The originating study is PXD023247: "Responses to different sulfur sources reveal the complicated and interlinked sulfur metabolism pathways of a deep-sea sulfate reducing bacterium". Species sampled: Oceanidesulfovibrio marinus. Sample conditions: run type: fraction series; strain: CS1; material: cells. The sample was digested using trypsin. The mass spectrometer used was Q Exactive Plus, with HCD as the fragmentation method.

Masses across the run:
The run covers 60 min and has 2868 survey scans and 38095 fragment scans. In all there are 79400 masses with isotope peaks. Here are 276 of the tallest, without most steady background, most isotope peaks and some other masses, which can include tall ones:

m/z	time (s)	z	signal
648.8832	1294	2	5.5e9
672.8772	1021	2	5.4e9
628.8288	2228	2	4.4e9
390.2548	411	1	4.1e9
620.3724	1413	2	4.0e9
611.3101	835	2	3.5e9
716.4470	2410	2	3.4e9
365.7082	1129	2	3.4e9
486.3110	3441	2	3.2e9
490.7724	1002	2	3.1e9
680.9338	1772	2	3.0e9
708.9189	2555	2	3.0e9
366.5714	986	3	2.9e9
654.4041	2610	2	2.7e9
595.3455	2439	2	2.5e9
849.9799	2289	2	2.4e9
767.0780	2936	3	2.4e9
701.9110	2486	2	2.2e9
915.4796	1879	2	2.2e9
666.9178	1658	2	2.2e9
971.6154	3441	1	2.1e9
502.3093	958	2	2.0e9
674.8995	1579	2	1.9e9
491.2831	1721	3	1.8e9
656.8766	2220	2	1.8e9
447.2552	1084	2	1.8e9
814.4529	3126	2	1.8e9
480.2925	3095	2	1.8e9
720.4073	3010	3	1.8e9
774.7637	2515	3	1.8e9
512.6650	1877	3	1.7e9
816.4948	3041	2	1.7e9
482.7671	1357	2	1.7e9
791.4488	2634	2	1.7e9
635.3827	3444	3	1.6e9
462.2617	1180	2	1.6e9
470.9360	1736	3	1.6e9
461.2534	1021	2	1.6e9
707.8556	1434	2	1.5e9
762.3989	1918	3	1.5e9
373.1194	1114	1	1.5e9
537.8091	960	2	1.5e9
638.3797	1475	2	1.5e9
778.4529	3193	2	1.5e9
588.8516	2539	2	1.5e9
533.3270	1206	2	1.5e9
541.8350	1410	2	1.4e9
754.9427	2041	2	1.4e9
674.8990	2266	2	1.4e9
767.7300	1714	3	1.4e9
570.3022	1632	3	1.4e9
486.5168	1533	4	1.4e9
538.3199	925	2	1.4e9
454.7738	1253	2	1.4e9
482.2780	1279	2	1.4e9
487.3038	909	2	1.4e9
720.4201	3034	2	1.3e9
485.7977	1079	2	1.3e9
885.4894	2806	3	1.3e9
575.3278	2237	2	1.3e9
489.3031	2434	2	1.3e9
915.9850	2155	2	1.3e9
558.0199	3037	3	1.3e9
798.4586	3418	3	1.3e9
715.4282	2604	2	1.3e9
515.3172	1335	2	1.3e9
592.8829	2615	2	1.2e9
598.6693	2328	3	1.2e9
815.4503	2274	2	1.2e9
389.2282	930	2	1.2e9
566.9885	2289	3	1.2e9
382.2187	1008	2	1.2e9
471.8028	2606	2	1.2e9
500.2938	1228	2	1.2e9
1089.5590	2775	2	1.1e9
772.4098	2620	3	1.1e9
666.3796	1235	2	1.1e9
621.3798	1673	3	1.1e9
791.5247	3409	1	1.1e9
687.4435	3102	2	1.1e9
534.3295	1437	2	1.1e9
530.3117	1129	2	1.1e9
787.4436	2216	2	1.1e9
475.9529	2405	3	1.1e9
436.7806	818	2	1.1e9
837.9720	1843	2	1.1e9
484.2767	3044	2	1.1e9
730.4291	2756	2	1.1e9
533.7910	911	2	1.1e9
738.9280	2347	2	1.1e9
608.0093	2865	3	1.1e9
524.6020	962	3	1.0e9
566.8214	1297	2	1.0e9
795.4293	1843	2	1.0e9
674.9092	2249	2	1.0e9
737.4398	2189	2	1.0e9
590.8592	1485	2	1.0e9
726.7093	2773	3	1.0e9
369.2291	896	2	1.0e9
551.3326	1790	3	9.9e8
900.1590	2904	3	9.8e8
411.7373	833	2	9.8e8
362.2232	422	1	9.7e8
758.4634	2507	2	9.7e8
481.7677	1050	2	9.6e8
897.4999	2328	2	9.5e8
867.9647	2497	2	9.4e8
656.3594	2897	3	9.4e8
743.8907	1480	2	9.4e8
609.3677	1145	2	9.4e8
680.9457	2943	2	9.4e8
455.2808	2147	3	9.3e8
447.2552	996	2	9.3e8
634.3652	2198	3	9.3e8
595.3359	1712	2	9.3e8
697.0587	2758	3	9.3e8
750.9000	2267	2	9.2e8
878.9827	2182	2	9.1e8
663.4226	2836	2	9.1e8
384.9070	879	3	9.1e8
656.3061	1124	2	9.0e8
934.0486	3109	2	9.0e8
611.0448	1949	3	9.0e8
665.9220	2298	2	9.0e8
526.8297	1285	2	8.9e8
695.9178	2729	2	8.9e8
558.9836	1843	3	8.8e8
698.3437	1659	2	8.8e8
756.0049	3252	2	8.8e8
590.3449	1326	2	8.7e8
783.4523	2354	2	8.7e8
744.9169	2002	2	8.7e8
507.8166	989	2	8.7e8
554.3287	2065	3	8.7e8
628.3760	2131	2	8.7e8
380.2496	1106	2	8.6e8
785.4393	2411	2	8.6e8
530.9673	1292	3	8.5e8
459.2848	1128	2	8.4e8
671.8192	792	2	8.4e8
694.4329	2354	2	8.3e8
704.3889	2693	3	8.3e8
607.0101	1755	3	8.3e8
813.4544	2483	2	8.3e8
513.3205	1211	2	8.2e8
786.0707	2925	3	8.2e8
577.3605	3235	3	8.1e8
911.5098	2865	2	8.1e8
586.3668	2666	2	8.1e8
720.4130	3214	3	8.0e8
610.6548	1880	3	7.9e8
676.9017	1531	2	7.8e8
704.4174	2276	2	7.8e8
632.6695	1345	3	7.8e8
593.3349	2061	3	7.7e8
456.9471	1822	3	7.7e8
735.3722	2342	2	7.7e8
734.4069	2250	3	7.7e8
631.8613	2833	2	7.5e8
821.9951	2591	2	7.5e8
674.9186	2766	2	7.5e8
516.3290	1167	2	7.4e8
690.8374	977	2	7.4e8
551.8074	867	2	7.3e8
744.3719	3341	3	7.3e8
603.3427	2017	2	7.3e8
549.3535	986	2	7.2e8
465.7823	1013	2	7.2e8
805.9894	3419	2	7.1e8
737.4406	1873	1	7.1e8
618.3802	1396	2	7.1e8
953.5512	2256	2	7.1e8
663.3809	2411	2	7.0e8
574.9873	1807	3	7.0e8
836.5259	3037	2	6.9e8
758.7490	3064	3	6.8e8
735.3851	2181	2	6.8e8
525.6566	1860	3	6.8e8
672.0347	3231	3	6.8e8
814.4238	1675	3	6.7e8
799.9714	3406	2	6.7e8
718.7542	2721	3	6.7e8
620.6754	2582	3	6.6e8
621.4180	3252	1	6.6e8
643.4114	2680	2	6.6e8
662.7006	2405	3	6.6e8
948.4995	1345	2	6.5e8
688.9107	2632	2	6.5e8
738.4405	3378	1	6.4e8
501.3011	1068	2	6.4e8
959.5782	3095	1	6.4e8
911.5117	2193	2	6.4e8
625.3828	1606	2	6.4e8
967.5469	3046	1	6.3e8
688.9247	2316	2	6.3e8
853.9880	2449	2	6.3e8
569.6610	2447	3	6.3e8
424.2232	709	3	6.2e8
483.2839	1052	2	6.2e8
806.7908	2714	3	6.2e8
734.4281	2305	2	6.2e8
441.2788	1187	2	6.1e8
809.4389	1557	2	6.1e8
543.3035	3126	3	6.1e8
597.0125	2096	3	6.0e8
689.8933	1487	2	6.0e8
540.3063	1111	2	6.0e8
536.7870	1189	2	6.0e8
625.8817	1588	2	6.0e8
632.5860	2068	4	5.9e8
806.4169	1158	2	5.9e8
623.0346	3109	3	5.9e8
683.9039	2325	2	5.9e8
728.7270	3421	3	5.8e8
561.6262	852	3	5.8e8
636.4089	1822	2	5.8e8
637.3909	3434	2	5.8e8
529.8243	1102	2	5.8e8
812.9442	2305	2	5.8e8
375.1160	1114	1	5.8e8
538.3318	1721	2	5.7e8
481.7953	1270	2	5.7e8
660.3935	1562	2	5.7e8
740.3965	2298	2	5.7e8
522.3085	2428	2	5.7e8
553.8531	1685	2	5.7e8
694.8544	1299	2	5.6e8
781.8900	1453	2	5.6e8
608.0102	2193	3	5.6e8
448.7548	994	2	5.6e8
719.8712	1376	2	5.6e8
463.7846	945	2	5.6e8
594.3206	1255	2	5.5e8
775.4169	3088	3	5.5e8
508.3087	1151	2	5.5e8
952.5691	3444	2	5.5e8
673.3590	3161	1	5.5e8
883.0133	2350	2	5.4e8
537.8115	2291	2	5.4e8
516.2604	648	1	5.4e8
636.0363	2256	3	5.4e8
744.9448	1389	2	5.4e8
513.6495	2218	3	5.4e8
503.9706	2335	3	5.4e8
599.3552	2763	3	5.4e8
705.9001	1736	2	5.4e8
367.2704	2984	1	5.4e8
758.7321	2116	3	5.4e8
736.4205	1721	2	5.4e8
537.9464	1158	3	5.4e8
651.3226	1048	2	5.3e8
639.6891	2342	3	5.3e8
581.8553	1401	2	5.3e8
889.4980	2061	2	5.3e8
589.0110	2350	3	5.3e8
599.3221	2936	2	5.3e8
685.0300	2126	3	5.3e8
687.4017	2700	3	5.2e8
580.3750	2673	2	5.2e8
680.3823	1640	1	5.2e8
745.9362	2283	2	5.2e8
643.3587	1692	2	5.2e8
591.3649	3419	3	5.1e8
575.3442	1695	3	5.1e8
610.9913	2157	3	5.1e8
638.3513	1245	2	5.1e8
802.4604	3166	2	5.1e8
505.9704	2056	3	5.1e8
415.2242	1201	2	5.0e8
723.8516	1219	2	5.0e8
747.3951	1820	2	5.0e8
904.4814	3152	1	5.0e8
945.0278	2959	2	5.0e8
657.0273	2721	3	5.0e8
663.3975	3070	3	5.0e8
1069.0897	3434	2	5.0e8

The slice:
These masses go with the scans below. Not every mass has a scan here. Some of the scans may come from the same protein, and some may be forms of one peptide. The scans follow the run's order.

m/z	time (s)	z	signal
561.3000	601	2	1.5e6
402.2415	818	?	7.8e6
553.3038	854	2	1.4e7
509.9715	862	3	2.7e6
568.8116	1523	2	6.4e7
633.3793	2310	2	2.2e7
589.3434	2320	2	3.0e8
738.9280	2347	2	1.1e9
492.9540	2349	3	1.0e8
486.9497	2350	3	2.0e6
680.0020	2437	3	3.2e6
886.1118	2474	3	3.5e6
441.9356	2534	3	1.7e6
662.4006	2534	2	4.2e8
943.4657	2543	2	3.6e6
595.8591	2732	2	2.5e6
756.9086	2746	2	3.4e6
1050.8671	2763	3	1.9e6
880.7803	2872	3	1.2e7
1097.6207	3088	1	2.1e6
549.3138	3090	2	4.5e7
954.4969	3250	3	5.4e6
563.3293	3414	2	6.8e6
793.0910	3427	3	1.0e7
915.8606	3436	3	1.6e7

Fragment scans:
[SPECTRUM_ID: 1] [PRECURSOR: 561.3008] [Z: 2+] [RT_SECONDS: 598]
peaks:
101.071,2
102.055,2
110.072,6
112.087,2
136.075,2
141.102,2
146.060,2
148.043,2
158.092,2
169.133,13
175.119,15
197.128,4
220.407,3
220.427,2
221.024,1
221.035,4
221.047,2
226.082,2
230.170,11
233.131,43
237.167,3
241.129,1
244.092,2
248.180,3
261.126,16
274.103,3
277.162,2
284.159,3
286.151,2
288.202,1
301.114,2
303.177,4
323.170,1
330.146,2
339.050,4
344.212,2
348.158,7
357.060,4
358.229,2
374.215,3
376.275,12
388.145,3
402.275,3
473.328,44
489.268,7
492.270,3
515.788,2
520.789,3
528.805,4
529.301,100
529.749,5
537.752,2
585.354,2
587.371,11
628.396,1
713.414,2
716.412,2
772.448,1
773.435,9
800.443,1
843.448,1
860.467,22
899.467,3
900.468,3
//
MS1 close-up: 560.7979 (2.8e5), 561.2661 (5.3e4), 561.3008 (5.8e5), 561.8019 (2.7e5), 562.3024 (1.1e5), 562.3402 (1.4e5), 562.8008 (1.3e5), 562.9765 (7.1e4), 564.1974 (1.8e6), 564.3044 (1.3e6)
Peak annotations:
mz,ion
529.301,prec-CH4SO++
175.119,y1+
230.170,tag ion
112.087,imm. R-NH3
585.354,b3+
158.092,y1-NH3+
344.212,b1+
101.071,imm. Q
713.414,b4+
772.448,a5+
800.443,b5+
Putative IDs:
1) [TMT6plex]-NLQQSM[Oxidation]R, probability 90%
Protein: Chemotaxis protein (DQK91_20295, A0A6P1ZBX9)

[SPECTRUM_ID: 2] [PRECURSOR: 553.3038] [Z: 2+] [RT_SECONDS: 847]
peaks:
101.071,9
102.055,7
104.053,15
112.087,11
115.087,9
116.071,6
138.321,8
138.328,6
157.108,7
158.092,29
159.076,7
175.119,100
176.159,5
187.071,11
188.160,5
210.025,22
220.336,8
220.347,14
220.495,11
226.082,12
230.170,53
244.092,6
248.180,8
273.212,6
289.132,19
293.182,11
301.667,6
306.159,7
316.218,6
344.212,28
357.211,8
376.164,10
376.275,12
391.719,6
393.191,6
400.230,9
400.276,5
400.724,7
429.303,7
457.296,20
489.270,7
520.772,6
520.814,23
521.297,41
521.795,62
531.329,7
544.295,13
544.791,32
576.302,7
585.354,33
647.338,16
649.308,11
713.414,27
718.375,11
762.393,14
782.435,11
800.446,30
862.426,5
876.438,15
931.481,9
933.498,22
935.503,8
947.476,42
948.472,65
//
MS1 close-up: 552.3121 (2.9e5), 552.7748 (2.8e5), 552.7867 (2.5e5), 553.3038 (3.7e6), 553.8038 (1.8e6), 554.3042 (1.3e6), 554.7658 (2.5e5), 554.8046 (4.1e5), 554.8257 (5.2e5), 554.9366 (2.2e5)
Relative to scan 1, this peptide measures about 15.99 Da lighter. Recurring here: scan 1's b1+, b3+, b4+, b5+ and y1+.
Peak annotations:
mz,ion
175.119,y1+
230.170,tag ion
585.354,b3+
544.791,prec-NH3++
800.446,b5+
158.092,y1-NH3+
344.212,b1+
713.414,b4+
457.296,b2+
289.132,y2-NH3+
104.053,imm. M
762.393,y6+
544.295,prec-H2O++
649.308,y5+
112.087,imm. R-NH3
782.435,b5-H2O+
376.164,y3-NH3+
931.481,b6+
101.071,imm. Q
157.108,y1-H2O+
306.159,y2+
429.303,a2+
393.191,y3+
316.218,a1+
Putative IDs:
1) [TMT6plex]-NLQQSMR, probability 99%
Protein: Chemotaxis protein (DQK91_20295, A0A6P1ZBX9)

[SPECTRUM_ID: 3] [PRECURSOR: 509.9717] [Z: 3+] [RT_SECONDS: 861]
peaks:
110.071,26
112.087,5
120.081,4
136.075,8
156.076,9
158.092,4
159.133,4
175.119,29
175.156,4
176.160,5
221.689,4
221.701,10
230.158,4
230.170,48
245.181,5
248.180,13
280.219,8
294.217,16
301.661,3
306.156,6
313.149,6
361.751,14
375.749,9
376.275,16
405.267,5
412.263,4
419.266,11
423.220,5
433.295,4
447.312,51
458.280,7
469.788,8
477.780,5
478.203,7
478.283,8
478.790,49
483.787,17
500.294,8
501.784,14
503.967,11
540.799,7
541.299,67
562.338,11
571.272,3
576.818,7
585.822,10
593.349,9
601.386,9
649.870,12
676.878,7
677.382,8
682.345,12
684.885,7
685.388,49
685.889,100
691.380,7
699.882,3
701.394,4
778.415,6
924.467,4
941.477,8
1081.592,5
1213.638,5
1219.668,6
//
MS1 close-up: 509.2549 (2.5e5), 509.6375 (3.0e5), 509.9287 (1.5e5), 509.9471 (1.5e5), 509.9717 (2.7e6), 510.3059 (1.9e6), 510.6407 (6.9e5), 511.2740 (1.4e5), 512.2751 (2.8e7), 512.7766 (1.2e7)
Peak annotations:
mz,ion
541.299,b5++
447.312,y2+
230.170,tag ion
483.787,b4++
294.217,b1++
376.275,y1+
419.266,b3++
503.967,prec-H2O+++
562.338,y3+
375.749,b2++
941.477,y6+
136.075,imm. Y
576.818,b6++
691.380,y4+
778.415,y5+
1081.592,b5+
Putative IDs:
1) [TMT6plex]-K[TMT6plex]YSEDAK[TMT6plex], probability 99%
Protein: Ribosome-recycling factor (frr, A0A6P1ZM55)

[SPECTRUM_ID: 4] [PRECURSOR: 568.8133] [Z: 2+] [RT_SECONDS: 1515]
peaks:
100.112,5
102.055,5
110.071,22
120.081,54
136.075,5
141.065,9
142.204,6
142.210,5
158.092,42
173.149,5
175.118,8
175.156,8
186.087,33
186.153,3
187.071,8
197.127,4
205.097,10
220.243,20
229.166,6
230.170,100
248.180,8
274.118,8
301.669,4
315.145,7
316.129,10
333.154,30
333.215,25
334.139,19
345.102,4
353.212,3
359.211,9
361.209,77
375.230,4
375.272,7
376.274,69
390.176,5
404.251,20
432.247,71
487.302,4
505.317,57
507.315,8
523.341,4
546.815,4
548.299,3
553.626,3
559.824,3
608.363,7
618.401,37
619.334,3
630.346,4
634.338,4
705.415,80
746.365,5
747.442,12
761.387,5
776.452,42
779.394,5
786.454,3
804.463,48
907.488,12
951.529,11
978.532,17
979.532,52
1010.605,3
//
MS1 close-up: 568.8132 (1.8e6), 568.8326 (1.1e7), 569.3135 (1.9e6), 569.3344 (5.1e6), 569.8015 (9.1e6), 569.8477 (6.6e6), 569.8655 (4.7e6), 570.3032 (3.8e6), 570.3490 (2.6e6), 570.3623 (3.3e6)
Peak annotations:
mz,ion
230.170,tag ion
376.274,y1+
505.317,y2+
120.081,imm. F
804.463,y5+
158.092,a2+
618.401,y3+
186.087,b2+
333.154,b3+
334.139,int FGE
747.442,y4+
951.529,y6+
316.129,b3-NH3+
315.145,b3-H2O+
102.055,imm. E
390.176,b4+
487.302,y2-H2O+
786.454,y5-H2O+
Putative IDs:
1) NAFGEIEK[TMT6plex], probability 99%
Protein: Ribosome-recycling factor (frr, A0A6P1ZM55)

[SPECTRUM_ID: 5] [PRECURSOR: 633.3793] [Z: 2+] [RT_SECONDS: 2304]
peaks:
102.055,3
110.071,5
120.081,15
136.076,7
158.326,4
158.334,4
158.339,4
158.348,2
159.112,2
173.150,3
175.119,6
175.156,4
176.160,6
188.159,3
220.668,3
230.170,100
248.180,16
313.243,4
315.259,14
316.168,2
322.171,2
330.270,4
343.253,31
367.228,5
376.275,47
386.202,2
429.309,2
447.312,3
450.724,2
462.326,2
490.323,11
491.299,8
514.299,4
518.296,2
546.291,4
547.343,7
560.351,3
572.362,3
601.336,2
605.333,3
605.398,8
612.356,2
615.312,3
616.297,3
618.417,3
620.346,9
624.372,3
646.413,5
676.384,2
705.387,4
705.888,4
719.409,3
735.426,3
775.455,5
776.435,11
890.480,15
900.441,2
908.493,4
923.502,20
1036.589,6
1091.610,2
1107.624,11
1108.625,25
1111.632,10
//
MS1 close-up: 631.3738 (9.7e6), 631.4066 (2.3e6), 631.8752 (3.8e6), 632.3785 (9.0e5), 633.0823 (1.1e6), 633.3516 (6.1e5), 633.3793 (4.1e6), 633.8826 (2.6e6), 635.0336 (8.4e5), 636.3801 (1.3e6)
Peak annotations:
mz,ion
230.170,tag ion
376.275,y1+
343.253,b1+
923.502,y6+
120.081,imm. F
890.480,b6+
315.259,a1+
776.435,y5+
490.323,b2+
620.346,y3+
491.299,y2+
547.343,b3+
775.455,b5+
646.413,b4+
624.372,prec-H2O++
102.055,imm. E
719.409,y4+
618.417,a4+
462.326,a2+
Putative IDs:
1) [TMT6plex]-LFGVEDK[TMT6plex], probability 99%
Protein: ATP synthase subunit delta (atpH, A0ABX6NIG0)

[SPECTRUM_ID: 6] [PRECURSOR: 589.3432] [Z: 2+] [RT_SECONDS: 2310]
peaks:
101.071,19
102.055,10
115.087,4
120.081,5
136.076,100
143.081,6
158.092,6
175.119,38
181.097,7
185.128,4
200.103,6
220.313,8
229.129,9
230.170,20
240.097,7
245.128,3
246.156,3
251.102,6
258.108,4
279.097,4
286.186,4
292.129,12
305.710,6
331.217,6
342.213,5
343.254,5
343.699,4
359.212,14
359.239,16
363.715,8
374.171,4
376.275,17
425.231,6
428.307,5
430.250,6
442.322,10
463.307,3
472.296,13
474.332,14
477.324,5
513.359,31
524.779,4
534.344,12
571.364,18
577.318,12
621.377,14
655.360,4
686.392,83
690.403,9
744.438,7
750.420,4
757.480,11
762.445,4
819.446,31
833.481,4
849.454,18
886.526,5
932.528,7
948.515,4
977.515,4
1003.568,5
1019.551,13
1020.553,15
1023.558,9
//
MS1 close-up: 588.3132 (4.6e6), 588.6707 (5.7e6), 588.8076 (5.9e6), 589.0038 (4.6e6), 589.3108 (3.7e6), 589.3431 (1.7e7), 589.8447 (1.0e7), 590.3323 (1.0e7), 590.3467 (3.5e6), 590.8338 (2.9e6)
Peak annotations:
mz,ion
175.119,y1+
819.446,b5+
230.170,tag ion
359.239,y3+
359.212,b1+
577.318,b3+
102.055,imm. E
229.129,y2-NH3+
690.403,b4+
932.528,b6+
430.250,b2+
158.092,y1-NH3+
331.217,a1+
1003.568,b7+
120.081,imm. F
342.213,y3-NH3+
246.156,y2+
Putative IDs:
1) [TMT6plex]-EAFLEIAR, probability 99%
Protein: Iron-sulfur cluster carrier protein (DQK91_06910, A0A6P1ZIJ5)
Further peaks fit a co-eluting peptide: [TMT6plex]-IVAPFEQESGTK[TMT6plex], 3+, precursor 588.67. Ions: y1+ 376.275, b2+ 442.322, y2+ 477.324, b3+ 513.359, y3+ 534.344, y4+ 621.377, y5+ 750.420, b5+ 757.480, b6+ 886.526

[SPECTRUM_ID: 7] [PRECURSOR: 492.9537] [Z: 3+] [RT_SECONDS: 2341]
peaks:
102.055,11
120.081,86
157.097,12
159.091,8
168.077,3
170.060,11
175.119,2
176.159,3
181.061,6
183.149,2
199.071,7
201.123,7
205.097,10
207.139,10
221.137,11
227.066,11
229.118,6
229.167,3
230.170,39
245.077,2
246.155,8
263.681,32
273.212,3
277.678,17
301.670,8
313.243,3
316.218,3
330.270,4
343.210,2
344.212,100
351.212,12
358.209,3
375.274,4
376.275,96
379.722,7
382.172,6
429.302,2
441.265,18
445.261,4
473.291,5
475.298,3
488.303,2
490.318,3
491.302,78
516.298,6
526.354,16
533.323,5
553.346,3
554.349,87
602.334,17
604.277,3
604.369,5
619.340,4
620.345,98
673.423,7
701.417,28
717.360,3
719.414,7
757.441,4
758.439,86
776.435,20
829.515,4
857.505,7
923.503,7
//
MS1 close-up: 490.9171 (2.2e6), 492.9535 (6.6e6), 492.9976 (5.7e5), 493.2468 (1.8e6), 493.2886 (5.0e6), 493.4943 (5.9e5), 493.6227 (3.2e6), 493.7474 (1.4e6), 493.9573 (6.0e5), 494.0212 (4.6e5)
Against scan 5, this peptide measures about 211.10 Da heavier. Shared peaks include scan 5's y1+, y2+, y3+, y4+, y5+ and y6+. Moved by the same mass: that scan's b1+ to 554.349 (b3+ here), b2+ to 701.417 (b4+ here), b3+ to 758.439 (b5+ here), b4+ to 857.505 (b6+ here).
Peak annotations:
mz,ion
344.212,b1+
620.345,y3+
376.275,y1+
554.349,b3+
120.081,imm. F
758.439,b5+
491.302,y2+
230.170,tag ion
701.417,b4+
776.435,y5+
441.265,b2+
602.334,y3-H2O+
526.354,a3+
157.097,int GV
227.066,int ED-H2O
102.055,imm. E
205.097,int FG
301.670,y3-H2O++
246.155,y2++
719.414,y4+
857.505,b6+
673.423,a4+
201.123,int VE-CO
923.503,y6+
229.118,int VE
473.291,y2-H2O+
829.515,a6+
316.218,a1+
358.209,int PLF
245.077,int ED
Putative IDs:
1) [TMT6plex]-NPLFGVEDK[TMT6plex], probability 99%
Protein: ATP synthase subunit delta (atpH, A0ABX6NIG0)

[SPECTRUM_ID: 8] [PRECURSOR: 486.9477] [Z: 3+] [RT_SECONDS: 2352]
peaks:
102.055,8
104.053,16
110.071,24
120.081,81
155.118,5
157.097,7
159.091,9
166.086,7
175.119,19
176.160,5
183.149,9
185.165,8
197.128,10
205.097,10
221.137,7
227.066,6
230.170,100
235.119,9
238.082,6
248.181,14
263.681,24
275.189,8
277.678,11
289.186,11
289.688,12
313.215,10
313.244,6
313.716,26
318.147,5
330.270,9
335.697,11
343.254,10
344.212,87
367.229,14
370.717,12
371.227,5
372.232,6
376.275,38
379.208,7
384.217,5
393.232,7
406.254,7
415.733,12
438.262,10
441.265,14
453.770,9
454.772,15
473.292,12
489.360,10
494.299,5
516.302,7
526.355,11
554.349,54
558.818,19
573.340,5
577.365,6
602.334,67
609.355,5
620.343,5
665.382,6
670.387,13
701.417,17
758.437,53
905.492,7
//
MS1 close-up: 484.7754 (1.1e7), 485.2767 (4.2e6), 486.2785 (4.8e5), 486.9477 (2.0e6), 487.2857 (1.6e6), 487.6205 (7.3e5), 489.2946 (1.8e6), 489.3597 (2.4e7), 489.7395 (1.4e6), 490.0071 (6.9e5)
Against scan 7, this peptide measures about 18.02 Da lighter. Recurring here: scan 7's b1+, b2+, b3+, b4+, b5+ and y1+. Shifted by that mass: that scan's y2+ to 473.292, y3+ to 602.334, y6+ to 905.492.
Peak annotations:
mz,ion
230.170,tag ion
344.212,b1+
120.081,imm. F
602.334,y3+
554.349,b3+
758.437,b5+
376.275,y1+
701.417,b4+
441.265,b2+
473.292,y2+
526.355,a3+
205.097,int FG
102.055,imm. E
157.097,int GV
905.492,y6+
227.066,int ED[Dehydrated]
Putative IDs:
1) [TMT6plex]-NPLFGVED[Dehydrated]K[TMT6plex], probability 85%
Protein: ATP synthase subunit delta (atpH, A0ABX6NIG0)

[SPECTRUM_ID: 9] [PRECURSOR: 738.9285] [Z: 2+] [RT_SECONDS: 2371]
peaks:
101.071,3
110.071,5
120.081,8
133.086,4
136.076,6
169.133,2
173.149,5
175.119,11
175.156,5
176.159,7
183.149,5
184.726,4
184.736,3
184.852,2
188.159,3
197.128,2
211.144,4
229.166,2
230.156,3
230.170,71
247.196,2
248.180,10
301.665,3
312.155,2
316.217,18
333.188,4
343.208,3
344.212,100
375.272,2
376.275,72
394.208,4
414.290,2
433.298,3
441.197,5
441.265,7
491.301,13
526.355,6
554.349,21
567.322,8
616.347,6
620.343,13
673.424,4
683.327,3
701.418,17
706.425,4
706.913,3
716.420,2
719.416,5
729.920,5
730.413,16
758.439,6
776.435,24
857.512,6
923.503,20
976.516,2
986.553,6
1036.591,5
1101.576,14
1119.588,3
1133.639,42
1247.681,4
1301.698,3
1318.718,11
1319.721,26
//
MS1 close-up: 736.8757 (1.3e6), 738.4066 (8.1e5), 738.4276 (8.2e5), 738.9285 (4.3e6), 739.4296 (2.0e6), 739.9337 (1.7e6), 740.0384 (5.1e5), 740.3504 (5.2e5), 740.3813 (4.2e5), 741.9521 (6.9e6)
The same neutral mass as scan 7, at another charge. Shared peaks include that scan's b5+, b6+, y1+, y2+, y3+, y4+, y5+ and y6+.
Peak annotations:
mz,ion
344.212,b1+
376.275,y1+
230.170,tag ion
1133.639,y8+
776.435,y5+
554.349,b3+
923.503,y6+
316.217,a1+
701.418,b4+
730.413,prec-NH3++
1101.576,b8+
491.301,y2+
620.343,y3+
567.322,y8++
120.081,imm. F
441.265,b2+
758.439,b5+
526.355,a3+
857.512,b6+
986.553,b7+
729.920,prec-H2O++
1036.591,y7+
183.149,int PL-CO
719.416,y4+
211.144,int PL
673.424,a4+
Putative IDs:
1) [TMT6plex]-NPLFGVEDK[TMT6plex], probability 99%
Protein: ATP synthase subunit delta (atpH, A0ABX6NIG0)

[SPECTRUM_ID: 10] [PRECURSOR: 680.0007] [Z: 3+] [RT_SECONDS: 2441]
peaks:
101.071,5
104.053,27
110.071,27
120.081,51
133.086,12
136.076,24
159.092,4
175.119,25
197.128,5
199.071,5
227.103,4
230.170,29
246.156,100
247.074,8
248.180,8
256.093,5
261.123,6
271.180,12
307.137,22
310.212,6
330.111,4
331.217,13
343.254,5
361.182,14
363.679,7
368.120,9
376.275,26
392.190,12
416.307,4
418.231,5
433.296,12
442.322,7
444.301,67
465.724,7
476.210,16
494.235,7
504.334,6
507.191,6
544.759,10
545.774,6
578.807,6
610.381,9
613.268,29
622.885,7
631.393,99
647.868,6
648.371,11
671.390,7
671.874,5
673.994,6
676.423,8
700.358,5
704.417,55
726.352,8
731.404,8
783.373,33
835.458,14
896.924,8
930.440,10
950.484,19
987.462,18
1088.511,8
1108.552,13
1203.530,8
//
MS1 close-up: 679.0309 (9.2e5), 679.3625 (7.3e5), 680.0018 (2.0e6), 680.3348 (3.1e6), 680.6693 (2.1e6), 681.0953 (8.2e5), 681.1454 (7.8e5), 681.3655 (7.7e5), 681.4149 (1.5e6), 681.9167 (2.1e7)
Peak annotations:
mz,ion
246.156,y2+
444.301,b2+
704.417,b4+
120.081,imm. F
783.373,y7+
613.268,y5+
230.170,tag ion
104.053,imm. M
110.071,imm. H
175.119,y1+
136.076,imm. Y
307.137,y5++
950.484,b6+
987.462,y9+
476.210,y4+
835.458,b5+
361.182,y3+
331.217,b1+
1108.552,b8+
392.190,y7++
544.759,y10++
930.440,y8+
368.120,int HDD
726.352,y6+
1203.530,y11+
247.074,int MD
896.924,b14++
1088.511,y10+
676.423,a4+
465.724,y8++
494.235,y9++
363.679,y6++
507.191,int PYMD
673.994,prec-H2O+++
261.123,int PY
416.307,a2+
Putative IDs:
1) [TMT6plex]-TLPYMDTGFGLHDDAR, probability 99%
Protein: TetR/AcrR family transcriptional regulator (DQK91_04330, A0A6P1ZLA8)

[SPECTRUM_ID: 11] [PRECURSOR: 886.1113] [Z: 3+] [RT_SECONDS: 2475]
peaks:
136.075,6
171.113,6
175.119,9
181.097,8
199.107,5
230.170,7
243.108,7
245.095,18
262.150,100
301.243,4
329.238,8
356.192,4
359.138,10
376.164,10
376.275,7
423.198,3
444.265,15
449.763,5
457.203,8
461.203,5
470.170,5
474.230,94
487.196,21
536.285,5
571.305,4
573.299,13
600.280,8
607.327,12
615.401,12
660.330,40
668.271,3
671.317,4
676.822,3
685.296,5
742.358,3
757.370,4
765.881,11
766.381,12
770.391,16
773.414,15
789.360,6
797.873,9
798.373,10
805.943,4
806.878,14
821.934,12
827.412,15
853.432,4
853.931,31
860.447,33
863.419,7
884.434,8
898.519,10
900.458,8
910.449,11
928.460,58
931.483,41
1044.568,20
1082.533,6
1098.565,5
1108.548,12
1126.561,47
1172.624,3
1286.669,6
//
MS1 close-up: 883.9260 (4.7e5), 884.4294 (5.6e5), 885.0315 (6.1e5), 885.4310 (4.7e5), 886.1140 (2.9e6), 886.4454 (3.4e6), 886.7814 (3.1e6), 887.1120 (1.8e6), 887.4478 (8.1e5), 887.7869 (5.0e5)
Peak annotations:
mz,ion
262.150,y2+
474.230,y4+
928.460,b6+
1126.561,b8+
931.483,y9+
660.330,y6+
860.447,y8+
487.196,int PM[Oxidation]NQ
1044.568,y10+
245.095,int PM[Oxidation]
770.391,b4+
827.412,b5+
444.265,b2+
773.414,y7+
573.299,y5+
607.327,b3+
766.381,y14++ M+1
1108.548,b8-H2O+
765.881,y14++
910.449,b6-H2O+
359.138,int PM[Oxidation]N
175.119,y1+
457.203,y4-NH3+
329.238,b1+
600.280,int PM[Oxidation]NQL
181.097,int TP-H2O
243.108,int NQ
230.170,tag ion
1286.669,y12+
171.113,int TP-CO
136.075,imm. Y
685.296,int PTPM[Oxidation]NQ
199.107,int TP
1098.565,a8+
356.192,int NQL
757.370,y14-NH3++
671.317,int PM[Oxidation]NQLA
301.243,a1+
1172.624,y11+
Putative IDs:
1) [TMT6plex]-VDYYGTPTPM[Oxidation]NQLASISVPDSR, probability 99%
Protein: Ribosome-recycling factor (frr, A0A6P1ZM55)

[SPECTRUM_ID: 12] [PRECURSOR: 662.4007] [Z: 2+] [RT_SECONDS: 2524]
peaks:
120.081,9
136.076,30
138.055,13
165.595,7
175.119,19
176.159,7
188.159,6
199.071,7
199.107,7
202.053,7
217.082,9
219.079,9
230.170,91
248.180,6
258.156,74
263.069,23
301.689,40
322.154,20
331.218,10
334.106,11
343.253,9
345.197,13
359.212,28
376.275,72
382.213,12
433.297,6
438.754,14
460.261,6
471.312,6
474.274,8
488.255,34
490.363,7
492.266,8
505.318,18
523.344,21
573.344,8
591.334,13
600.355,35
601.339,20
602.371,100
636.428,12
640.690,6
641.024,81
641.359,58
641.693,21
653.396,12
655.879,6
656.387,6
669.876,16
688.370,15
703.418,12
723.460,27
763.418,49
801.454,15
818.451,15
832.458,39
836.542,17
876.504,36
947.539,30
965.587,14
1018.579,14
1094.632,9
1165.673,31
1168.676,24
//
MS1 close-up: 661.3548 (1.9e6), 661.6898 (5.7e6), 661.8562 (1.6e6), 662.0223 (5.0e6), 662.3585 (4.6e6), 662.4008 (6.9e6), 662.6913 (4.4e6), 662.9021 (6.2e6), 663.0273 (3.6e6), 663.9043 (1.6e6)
Peak annotations:
mz,ion
230.170,tag ion
376.275,y1+
488.255,b2+
359.212,b1+
723.460,y4+
523.344,y2+
601.339,b3+
836.542,y5+
688.370,b4+
801.454,b5+
965.587,y6+
653.396,prec-H2O++
636.428,y3+
331.218,a1+
120.081,imm. F
573.344,a3+
460.261,a2+
Putative IDs:
1) [TMT6plex]-EEISLFK[TMT6plex], probability 99%
Protein: Iron-sulfur cluster carrier protein (DQK91_06910, A0A6P1ZIJ5)

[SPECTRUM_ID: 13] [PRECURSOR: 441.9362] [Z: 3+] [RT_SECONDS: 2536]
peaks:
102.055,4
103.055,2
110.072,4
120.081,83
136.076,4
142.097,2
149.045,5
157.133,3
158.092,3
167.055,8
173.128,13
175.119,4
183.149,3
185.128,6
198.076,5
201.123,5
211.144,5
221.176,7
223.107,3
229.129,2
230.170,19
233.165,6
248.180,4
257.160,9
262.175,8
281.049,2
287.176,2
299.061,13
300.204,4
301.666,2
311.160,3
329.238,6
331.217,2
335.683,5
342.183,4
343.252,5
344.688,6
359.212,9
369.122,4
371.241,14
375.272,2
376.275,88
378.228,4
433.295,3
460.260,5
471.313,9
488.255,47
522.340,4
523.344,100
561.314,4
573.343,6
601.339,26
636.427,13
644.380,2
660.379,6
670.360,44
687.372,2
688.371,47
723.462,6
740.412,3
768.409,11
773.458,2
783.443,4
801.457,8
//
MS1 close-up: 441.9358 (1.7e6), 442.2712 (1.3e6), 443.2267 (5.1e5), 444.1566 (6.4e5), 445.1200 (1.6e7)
Same neutral mass as scan 12, at another charge and at about the same time. Recurring here: that scan's b2+, b3+, b4+, b5+, y1+, y2+, y3+ and y4+.
Peak annotations:
mz,ion
523.344,y2+
376.275,y1+
120.081,imm. F
688.371,b4+
488.255,b2+
670.360,b4-H2O+
601.339,b3+
230.170,tag ion
173.128,int IS-CO
636.427,y3+
359.212,b1+
801.457,b5+
262.175,y2++
573.343,a3+
660.379,a4+
723.462,y4+
201.123,int IS
460.260,a2+
783.443,b5-H2O+
102.055,imm. E
773.458,a5+
331.217,a1+
Putative IDs:
1) [TMT6plex]-EEISLFK[TMT6plex], probability 99%
Protein: Iron-sulfur cluster carrier protein (DQK91_06910, A0A6P1ZIJ5)

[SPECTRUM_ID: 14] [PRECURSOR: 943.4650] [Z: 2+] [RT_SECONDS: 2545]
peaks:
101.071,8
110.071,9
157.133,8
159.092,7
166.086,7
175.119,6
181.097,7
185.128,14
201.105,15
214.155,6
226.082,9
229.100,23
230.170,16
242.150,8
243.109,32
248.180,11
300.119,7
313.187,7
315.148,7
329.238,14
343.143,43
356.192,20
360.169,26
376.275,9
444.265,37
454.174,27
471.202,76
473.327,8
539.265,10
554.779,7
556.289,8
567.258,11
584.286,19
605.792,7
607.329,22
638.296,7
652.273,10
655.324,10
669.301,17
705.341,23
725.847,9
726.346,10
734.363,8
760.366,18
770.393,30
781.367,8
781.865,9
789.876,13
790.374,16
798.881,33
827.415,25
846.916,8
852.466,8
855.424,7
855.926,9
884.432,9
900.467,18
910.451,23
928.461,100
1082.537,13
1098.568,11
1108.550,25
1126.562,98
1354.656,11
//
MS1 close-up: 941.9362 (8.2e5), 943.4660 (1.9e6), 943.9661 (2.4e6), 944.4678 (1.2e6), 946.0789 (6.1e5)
Compared with scan 11, the neutral mass is about 770.40 Da lighter. Recurring here: scan 11's b1+, b2+, b3+, b4+, b5+, b6+ and b8+.
Peak annotations:
mz,ion
928.461,b6+
1126.562,b8+
471.202,int PMNQ
343.143,int PMN
444.265,b2+
770.393,b4+
827.415,b5+
1108.550,b8-H2O+
910.451,b6-H2O+
607.329,b3+
356.192,int NQL
584.286,int PMNQL
760.366,y7+
900.467,a6+
669.301,int PTPMNQ
230.170,tag ion
329.238,b1+
1354.656,b10+
1098.568,a8+
655.324,int PMNQLA
101.071,imm. Q
313.187,int QLA
Putative IDs:
1) [TMT6plex]-VDYYGTPTPMNQLAS, probability 99%
Protein: Ribosome-recycling factor (frr, A0A6P1ZM55)

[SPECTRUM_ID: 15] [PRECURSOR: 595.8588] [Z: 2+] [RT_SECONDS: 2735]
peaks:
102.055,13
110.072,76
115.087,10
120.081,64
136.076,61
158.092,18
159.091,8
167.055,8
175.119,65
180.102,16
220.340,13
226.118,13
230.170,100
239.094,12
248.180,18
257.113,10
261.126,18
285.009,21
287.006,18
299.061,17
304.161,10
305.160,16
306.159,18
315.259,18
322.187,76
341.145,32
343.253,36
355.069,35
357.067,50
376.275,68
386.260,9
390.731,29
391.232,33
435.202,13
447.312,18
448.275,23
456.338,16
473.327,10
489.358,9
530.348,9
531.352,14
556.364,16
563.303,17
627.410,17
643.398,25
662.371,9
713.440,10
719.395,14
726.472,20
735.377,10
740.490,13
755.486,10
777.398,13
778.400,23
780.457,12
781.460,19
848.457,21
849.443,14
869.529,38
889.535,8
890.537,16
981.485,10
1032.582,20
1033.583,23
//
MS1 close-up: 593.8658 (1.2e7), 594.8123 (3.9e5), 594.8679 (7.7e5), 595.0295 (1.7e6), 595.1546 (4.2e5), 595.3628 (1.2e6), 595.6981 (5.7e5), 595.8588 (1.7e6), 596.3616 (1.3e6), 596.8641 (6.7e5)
Peak annotations:
mz,ion
230.170,tag ion
322.187,y2+
175.119,y1+
120.081,imm. F
869.529,b6+
343.253,b1+
848.457,y7+
158.092,y1-NH3+
315.259,a1+
305.160,y2-NH3+
456.338,b2+
740.490,b5+
102.055,imm. E
735.377,y6+
Putative IDs:
1) [TMT6plex]-ILGNLEFR, probability 99%
Protein: PLP-dependent aminotransferase family protein (DQK91_04450, A0A6P1ZLC9)

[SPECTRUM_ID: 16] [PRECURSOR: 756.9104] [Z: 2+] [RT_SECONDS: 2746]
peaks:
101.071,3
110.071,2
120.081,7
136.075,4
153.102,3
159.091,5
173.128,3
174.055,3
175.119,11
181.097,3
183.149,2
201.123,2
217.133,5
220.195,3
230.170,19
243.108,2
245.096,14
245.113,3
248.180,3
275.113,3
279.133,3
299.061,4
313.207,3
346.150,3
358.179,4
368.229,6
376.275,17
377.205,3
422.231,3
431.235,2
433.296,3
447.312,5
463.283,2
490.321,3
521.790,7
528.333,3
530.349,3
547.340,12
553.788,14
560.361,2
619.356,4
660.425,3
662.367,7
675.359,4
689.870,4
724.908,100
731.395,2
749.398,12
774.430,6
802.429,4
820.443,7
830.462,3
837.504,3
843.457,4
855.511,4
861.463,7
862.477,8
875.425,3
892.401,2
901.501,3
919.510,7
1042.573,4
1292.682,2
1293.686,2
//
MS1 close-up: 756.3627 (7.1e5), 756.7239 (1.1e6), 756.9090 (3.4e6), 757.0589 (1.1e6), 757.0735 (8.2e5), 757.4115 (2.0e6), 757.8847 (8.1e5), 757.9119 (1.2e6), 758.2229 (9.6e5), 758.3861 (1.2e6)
Peak annotations:
mz,ion
724.908,prec-CH4SO++
230.170,tag ion
175.119,y1+
120.081,imm. F
368.229,y3-NH3+
619.356,y5+
377.205,b1+
830.462,b5-CH4SO+
101.071,imm. Q
Putative IDs:
1) [TMT6plex]-M[Oxidation]LFQESFPLR, probability 90%
Protein: TetR/AcrR family transcriptional regulator (DQK91_04330, A0A6P1ZLA8)

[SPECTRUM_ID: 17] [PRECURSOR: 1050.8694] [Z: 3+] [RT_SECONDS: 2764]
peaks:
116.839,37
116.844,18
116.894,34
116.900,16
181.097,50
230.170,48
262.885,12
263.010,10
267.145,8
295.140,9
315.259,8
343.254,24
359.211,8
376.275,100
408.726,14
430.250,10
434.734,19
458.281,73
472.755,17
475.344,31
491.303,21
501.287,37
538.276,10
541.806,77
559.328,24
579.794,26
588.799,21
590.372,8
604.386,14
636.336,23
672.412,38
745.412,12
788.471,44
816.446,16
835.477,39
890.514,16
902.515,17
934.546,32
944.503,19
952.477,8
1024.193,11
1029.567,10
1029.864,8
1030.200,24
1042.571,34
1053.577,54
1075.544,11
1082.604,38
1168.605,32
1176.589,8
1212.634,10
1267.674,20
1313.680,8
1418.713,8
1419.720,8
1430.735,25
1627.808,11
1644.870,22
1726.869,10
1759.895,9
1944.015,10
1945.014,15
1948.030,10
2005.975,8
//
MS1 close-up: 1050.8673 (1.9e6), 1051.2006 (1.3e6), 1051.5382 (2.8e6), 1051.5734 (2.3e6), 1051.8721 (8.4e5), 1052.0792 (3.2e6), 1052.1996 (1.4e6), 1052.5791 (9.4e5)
Peak annotations: no assignments
Putative IDs: none found
Some peaks fit a peptide that may have been co-isolated: [TMT6plex]-LDTLYVDYTGQEVK[TMT6plex], 2+, precursor 1051.58. Ions: y1+ 376.275, b2+ 458.281, y2+ 475.344, b3+ 559.328, y3+ 604.386, b4+ 672.412, b5+ 835.477, y6+ 890.514, b6+ 934.546, y7+ 1053.577, y8+ 1168.605, b8+ 1212.634, y9+ 1267.674, b9+ 1313.680, y10+ 1430.735, b12+ 1627.808, y12+ 1644.870, b13+ 1726.869, y13+ 1759.895

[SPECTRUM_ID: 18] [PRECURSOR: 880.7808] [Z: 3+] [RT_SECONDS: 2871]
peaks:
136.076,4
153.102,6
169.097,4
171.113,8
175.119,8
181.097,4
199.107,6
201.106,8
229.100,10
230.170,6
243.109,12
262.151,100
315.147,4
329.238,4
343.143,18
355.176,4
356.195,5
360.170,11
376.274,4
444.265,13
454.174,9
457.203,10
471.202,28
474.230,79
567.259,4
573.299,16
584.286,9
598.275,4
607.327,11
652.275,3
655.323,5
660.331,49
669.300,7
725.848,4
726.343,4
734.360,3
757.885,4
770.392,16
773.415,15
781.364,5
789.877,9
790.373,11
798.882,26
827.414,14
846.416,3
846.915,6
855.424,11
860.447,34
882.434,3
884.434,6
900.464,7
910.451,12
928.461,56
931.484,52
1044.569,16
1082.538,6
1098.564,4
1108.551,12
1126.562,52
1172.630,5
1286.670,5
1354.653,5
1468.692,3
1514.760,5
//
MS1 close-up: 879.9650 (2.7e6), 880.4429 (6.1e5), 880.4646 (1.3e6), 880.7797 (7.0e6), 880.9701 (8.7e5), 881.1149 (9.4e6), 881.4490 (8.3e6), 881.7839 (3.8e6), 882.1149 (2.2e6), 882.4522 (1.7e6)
Compared with scan 11, the neutral mass is about 15.99 Da lighter. Recurring here: that scan's y5+, y6+, y7+, y8+, y9+, y10+, y11+ and y12+. Shifted by that mass, divided by the ion's charge: that scan's y14++ to 757.885.
Peak annotations:
mz,ion
262.151,y2+
474.230,y4+
928.461,b6+
931.484,y9+
1126.562,b8+
660.331,y6+
860.447,y8+
471.202,int PMNQ
343.143,int PMN
573.299,y5+
770.392,b4+
1044.569,y10+
773.415,y7+
827.414,b5+
444.265,b2+
910.451,b6-H2O+
1108.551,b8-H2O+
243.109,int NQ
607.327,b3+
229.100,int PM
457.203,y4-NH3+
584.286,int PMNQL
171.113,int TP-CO
175.119,y1+
201.106,int PM-CO
900.464,a6+
669.300,int PTPMNQ
199.107,int TP
230.170,tag ion
1354.653,b10+
1286.670,y12+
356.195,int NQL
1172.630,y11+
1514.760,y14+
655.323,int PMNQLA
136.076,imm. Y
181.097,int TP-H2O
1098.564,a8+
329.238,b1+
757.885,y14++
1468.692,b11+
Putative IDs:
1) [TMT6plex]-VDYYGTPTPMNQLASISVPDSR, probability 99%
Protein: Ribosome-recycling factor (frr, A0A6P1ZM55)

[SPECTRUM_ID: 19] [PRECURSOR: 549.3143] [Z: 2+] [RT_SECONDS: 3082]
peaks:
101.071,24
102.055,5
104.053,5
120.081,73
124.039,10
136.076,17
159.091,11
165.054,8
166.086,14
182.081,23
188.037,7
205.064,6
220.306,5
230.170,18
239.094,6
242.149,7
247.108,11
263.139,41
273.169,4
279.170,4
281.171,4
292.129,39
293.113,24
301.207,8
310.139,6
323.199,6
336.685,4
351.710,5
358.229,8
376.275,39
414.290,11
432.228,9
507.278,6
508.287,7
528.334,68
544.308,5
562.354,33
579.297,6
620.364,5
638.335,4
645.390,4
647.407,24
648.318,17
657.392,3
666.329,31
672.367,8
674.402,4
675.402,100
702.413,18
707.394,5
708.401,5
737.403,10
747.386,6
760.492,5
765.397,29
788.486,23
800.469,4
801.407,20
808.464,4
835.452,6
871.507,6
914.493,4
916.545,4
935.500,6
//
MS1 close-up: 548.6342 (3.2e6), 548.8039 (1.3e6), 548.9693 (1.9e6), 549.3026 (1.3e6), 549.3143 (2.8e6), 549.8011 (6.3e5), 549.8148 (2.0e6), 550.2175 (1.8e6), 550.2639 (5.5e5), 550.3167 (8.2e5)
Peak annotations:
mz,ion
675.402,b4+
120.081,imm. F
528.334,b3+
292.129,y2-H2O+
647.407,a4+
293.113,y2-NH3+
101.071,imm. Q
182.081,y1+
788.486,b5+
230.170,tag ion
136.076,imm. Y
414.290,b2+
301.207,b1+
310.139,y2+
760.492,a5+
916.545,b6+
657.392,b4-H2O+
Putative IDs:
1) [TMT6plex]-AINFLQY, probability 98%
Protein: Iron-sulfur cluster carrier protein (DQK91_06910, A0A6P1ZIJ5)

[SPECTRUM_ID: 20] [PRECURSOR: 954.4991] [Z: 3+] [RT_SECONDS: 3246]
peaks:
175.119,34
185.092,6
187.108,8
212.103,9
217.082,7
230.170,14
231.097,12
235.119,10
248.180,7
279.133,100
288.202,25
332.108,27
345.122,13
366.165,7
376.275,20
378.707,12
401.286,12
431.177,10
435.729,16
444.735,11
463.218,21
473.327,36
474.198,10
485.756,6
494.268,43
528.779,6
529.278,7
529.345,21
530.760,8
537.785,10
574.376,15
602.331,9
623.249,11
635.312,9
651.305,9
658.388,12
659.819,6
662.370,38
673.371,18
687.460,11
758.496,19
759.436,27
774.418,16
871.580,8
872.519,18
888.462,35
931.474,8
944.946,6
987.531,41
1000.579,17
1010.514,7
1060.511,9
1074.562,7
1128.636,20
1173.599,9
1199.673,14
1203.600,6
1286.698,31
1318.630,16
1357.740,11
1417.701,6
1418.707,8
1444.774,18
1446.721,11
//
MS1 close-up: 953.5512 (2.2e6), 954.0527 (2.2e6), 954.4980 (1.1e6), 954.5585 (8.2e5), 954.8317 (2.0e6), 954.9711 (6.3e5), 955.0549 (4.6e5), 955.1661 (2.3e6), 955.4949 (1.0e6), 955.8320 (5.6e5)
Peak annotations:
mz,ion
987.531,b8+
888.462,b7+
175.119,y1+
1286.698,y11+
332.108,int SED
759.436,y6+
288.202,y2+
529.345,y4+
1128.636,y9+
872.519,y7+
1444.774,y13+
673.371,b5+
1000.579,y8+
774.418,b6+
1318.630,b11+
1199.673,y10+
230.170,tag ion
401.286,y3+
658.388,y5+
1357.740,y12+
431.177,int VSED
602.331,b4+
1418.707,b12+ M+1
1074.562,b9+
1417.701,b12+
1203.600,b10+
Putative IDs:
1) [TMT6plex]-GVSEATNVSEDVSASAQQLTEQILR, probability 99%
Protein: Chemotaxis protein (DQK91_20295, A0A6P1ZBX9)

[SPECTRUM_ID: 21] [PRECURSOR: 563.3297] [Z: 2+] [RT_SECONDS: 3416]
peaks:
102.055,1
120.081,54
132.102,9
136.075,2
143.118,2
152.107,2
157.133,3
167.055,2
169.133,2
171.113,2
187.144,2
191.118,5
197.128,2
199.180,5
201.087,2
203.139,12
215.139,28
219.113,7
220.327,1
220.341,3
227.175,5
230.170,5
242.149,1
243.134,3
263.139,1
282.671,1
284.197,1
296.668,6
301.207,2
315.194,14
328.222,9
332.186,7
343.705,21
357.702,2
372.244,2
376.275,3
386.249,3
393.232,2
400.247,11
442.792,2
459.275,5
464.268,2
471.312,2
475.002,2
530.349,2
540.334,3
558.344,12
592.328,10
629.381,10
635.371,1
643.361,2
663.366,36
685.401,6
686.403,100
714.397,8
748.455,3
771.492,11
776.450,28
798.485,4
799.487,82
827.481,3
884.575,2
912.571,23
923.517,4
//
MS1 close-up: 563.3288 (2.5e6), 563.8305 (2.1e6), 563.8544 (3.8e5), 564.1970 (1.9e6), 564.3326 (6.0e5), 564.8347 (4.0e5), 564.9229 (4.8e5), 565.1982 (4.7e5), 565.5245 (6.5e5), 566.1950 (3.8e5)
Peak annotations:
mz,ion
120.081,imm. F
663.366,b4+
776.450,b5+
203.139,y2+
592.328,b3+
132.102,y1+
230.170,tag ion
923.517,b6+
748.455,a5+
393.232,b1+
464.268,b2+
136.075,imm. Y
635.371,a4+
Putative IDs:
1) [TMT6plex]-YAQALFAL, probability 99%
Protein: ATP synthase subunit delta (atpH, A0ABX6NIG0)

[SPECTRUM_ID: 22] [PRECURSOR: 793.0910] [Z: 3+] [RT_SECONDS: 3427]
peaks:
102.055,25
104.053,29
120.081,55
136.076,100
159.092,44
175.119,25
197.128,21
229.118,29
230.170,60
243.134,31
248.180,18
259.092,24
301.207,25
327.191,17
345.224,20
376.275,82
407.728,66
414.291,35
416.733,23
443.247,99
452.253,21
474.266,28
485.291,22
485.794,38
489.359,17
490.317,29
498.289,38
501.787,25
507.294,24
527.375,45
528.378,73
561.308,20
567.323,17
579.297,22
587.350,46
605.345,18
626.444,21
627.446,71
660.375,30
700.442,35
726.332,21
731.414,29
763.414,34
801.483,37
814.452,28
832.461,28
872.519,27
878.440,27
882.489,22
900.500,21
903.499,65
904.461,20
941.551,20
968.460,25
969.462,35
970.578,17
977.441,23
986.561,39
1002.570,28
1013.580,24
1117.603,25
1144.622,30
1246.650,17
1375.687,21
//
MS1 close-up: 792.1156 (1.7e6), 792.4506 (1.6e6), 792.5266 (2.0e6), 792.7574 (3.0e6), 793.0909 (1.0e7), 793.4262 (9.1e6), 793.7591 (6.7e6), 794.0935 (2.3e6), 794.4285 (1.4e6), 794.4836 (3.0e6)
Peak annotations:
mz,ion
903.499,b7+
230.170,tag ion
587.350,y5+
986.561,y9+
801.483,y7+
660.375,b4+
731.414,b5+
104.053,imm. M
814.452,b6-H2O+
832.461,b6+
474.266,y4+
1002.570,b8+
872.519,y8+
102.055,imm. E
175.119,y1+
1117.603,y10+
1375.687,y12+
345.224,y3+
561.308,b3+
1246.650,y11+
Putative IDs:
1) [TMT6plex]-TTEVATAVEEMNATILEVAR, probability 99%
Protein: Chemotaxis protein (DQK91_20295, A0A6P1ZBX9)

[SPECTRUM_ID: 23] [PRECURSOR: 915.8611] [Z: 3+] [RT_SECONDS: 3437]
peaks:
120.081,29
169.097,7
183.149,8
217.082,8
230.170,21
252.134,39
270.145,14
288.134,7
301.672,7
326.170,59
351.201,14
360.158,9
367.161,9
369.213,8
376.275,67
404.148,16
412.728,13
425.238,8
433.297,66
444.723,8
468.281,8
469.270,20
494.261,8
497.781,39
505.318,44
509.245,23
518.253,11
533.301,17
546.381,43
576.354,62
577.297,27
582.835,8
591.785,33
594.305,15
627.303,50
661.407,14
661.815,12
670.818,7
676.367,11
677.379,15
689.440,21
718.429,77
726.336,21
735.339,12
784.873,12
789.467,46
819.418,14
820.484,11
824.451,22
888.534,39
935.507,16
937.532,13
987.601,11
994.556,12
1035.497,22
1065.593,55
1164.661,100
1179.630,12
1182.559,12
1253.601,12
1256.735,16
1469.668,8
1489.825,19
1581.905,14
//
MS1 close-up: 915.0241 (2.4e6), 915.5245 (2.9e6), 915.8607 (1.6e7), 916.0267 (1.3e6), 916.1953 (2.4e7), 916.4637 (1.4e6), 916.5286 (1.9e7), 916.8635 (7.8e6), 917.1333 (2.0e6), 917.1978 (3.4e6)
Peak annotations:
mz,ion
1164.661,b9+
718.429,y5+
376.275,y1+
433.297,y2+
326.170,int PLD
1065.593,b8+
789.467,y6+
546.381,y3+
252.134,int PAT-H2O
888.534,y7+
120.081,imm. F
824.451,b5+
230.170,tag ion
1489.825,b12+
1256.735,y11+
677.379,b4+
270.145,int PAT
351.201,y5-NH3++
661.407,y4+
1581.905,y14+
937.532,b6+
994.556,b7+
987.601,y8+
468.281,int PATVV
494.261,int PLDPA
369.213,int PATV
425.238,int VPLD
169.097,int PA
Putative IDs:
1) [TMT6plex]-YGLNFLGAVPLDPATVVAGDLGK[TMT6plex], probability 99%
Protein: Iron-sulfur cluster carrier protein (DQK91_06910, A0A6P1ZIJ5)

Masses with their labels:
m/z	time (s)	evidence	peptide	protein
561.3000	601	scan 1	[TMT6plex]-NLQQSM[Oxidation]R	Chemotaxis protein (A0A6P1ZBX9)
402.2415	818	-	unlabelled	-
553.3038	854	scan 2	[TMT6plex]-NLQQSMR	Chemotaxis protein (A0A6P1ZBX9)
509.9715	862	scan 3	[TMT6plex]-K[TMT6plex]YSEDAK[TMT6plex]	frr
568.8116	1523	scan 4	NAFGEIEK[TMT6plex]	frr
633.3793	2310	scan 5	[TMT6plex]-LFGVEDK[TMT6plex]	atpH
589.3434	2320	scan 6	[TMT6plex]-EAFLEIAR	Iron-sulfur cluster carrier protein (A0A6P1ZIJ5)
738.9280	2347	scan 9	[TMT6plex]-NPLFGVEDK[TMT6plex]	atpH
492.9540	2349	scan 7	[TMT6plex]-NPLFGVEDK[TMT6plex]	atpH
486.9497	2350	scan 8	[TMT6plex]-NPLFGVED[Dehydrated]K[TMT6plex]	atpH
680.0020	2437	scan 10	[TMT6plex]-TLPYMDTGFGLHDDAR	TetR/AcrR family transcriptional regulator (A0A6P1ZLA8)
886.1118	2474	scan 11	[TMT6plex]-VDYYGTPTPM[Oxidation]NQLASISVPDSR	frr
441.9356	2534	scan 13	[TMT6plex]-EEISLFK[TMT6plex]	Iron-sulfur cluster carrier protein (A0A6P1ZIJ5)
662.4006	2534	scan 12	[TMT6plex]-EEISLFK[TMT6plex]	Iron-sulfur cluster carrier protein (A0A6P1ZIJ5)
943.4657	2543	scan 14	[TMT6plex]-VDYYGTPTPMNQLAS	frr
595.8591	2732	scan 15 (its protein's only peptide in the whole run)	[TMT6plex]-ILGNLEFR	PLP-dependent aminotransferase family protein (A0A6P1ZLC9) (rests on one peptide)
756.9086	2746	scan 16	[TMT6plex]-M[Oxidation]LFQESFPLR	TetR/AcrR family transcriptional regulator (A0A6P1ZLA8)
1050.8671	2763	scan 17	unlabelled	-
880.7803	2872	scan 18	[TMT6plex]-VDYYGTPTPMNQLASISVPDSR	frr
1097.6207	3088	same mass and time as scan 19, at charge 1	[TMT6plex]-AINFLQY	Iron-sulfur cluster carrier protein (A0A6P1ZIJ5)
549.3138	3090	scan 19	[TMT6plex]-AINFLQY	Iron-sulfur cluster carrier protein (A0A6P1ZIJ5)
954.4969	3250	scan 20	[TMT6plex]-GVSEATNVSEDVSASAQQLTEQILR	Chemotaxis protein (A0A6P1ZBX9)
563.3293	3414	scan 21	[TMT6plex]-YAQALFAL	atpH
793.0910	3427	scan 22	[TMT6plex]-TTEVATAVEEMNATILEVAR	Chemotaxis protein (A0A6P1ZBX9)
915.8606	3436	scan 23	[TMT6plex]-YGLNFLGAVPLDPATVVAGDLGK[TMT6plex]	Iron-sulfur cluster carrier protein (A0A6P1ZIJ5)

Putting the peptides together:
- Scans 1, 2, 20 and 22: 3 peptides of Chemotaxis protein (DQK91_20295, A0A6P1ZBX9). These scans cover residues 84-90, 231-255 and 267-286 of its 513 residues.
- Scans 3, 4, 11, 14 and 18: 4 peptides of Ribosome-recycling factor (frr, A0A6P1ZM55). These scans cover residues 41-62, 72-79 and 118-124 of its 184 residues.
- Scans 5, 7, 8, 9 and 21: 3 peptides of ATP synthase subunit delta (atpH, A0ABX6NIG0). These scans cover residues 10-17 and 52-60 of its 183 residues.
- Scans 6, 12, 13, 19 and 23: 4 peptides of Iron-sulfur cluster carrier protein (DQK91_06910, A0A6P1ZIJ5). These scans cover residues 189-195, 217-223, 234-256 and 269-276 of its 294 residues.
- Scans 10 and 16: 2 peptides of TetR/AcrR family transcriptional regulator (DQK91_04330, A0A6P1ZLA8). These scans cover residues 125-134 and 187-202 of its 222 residues.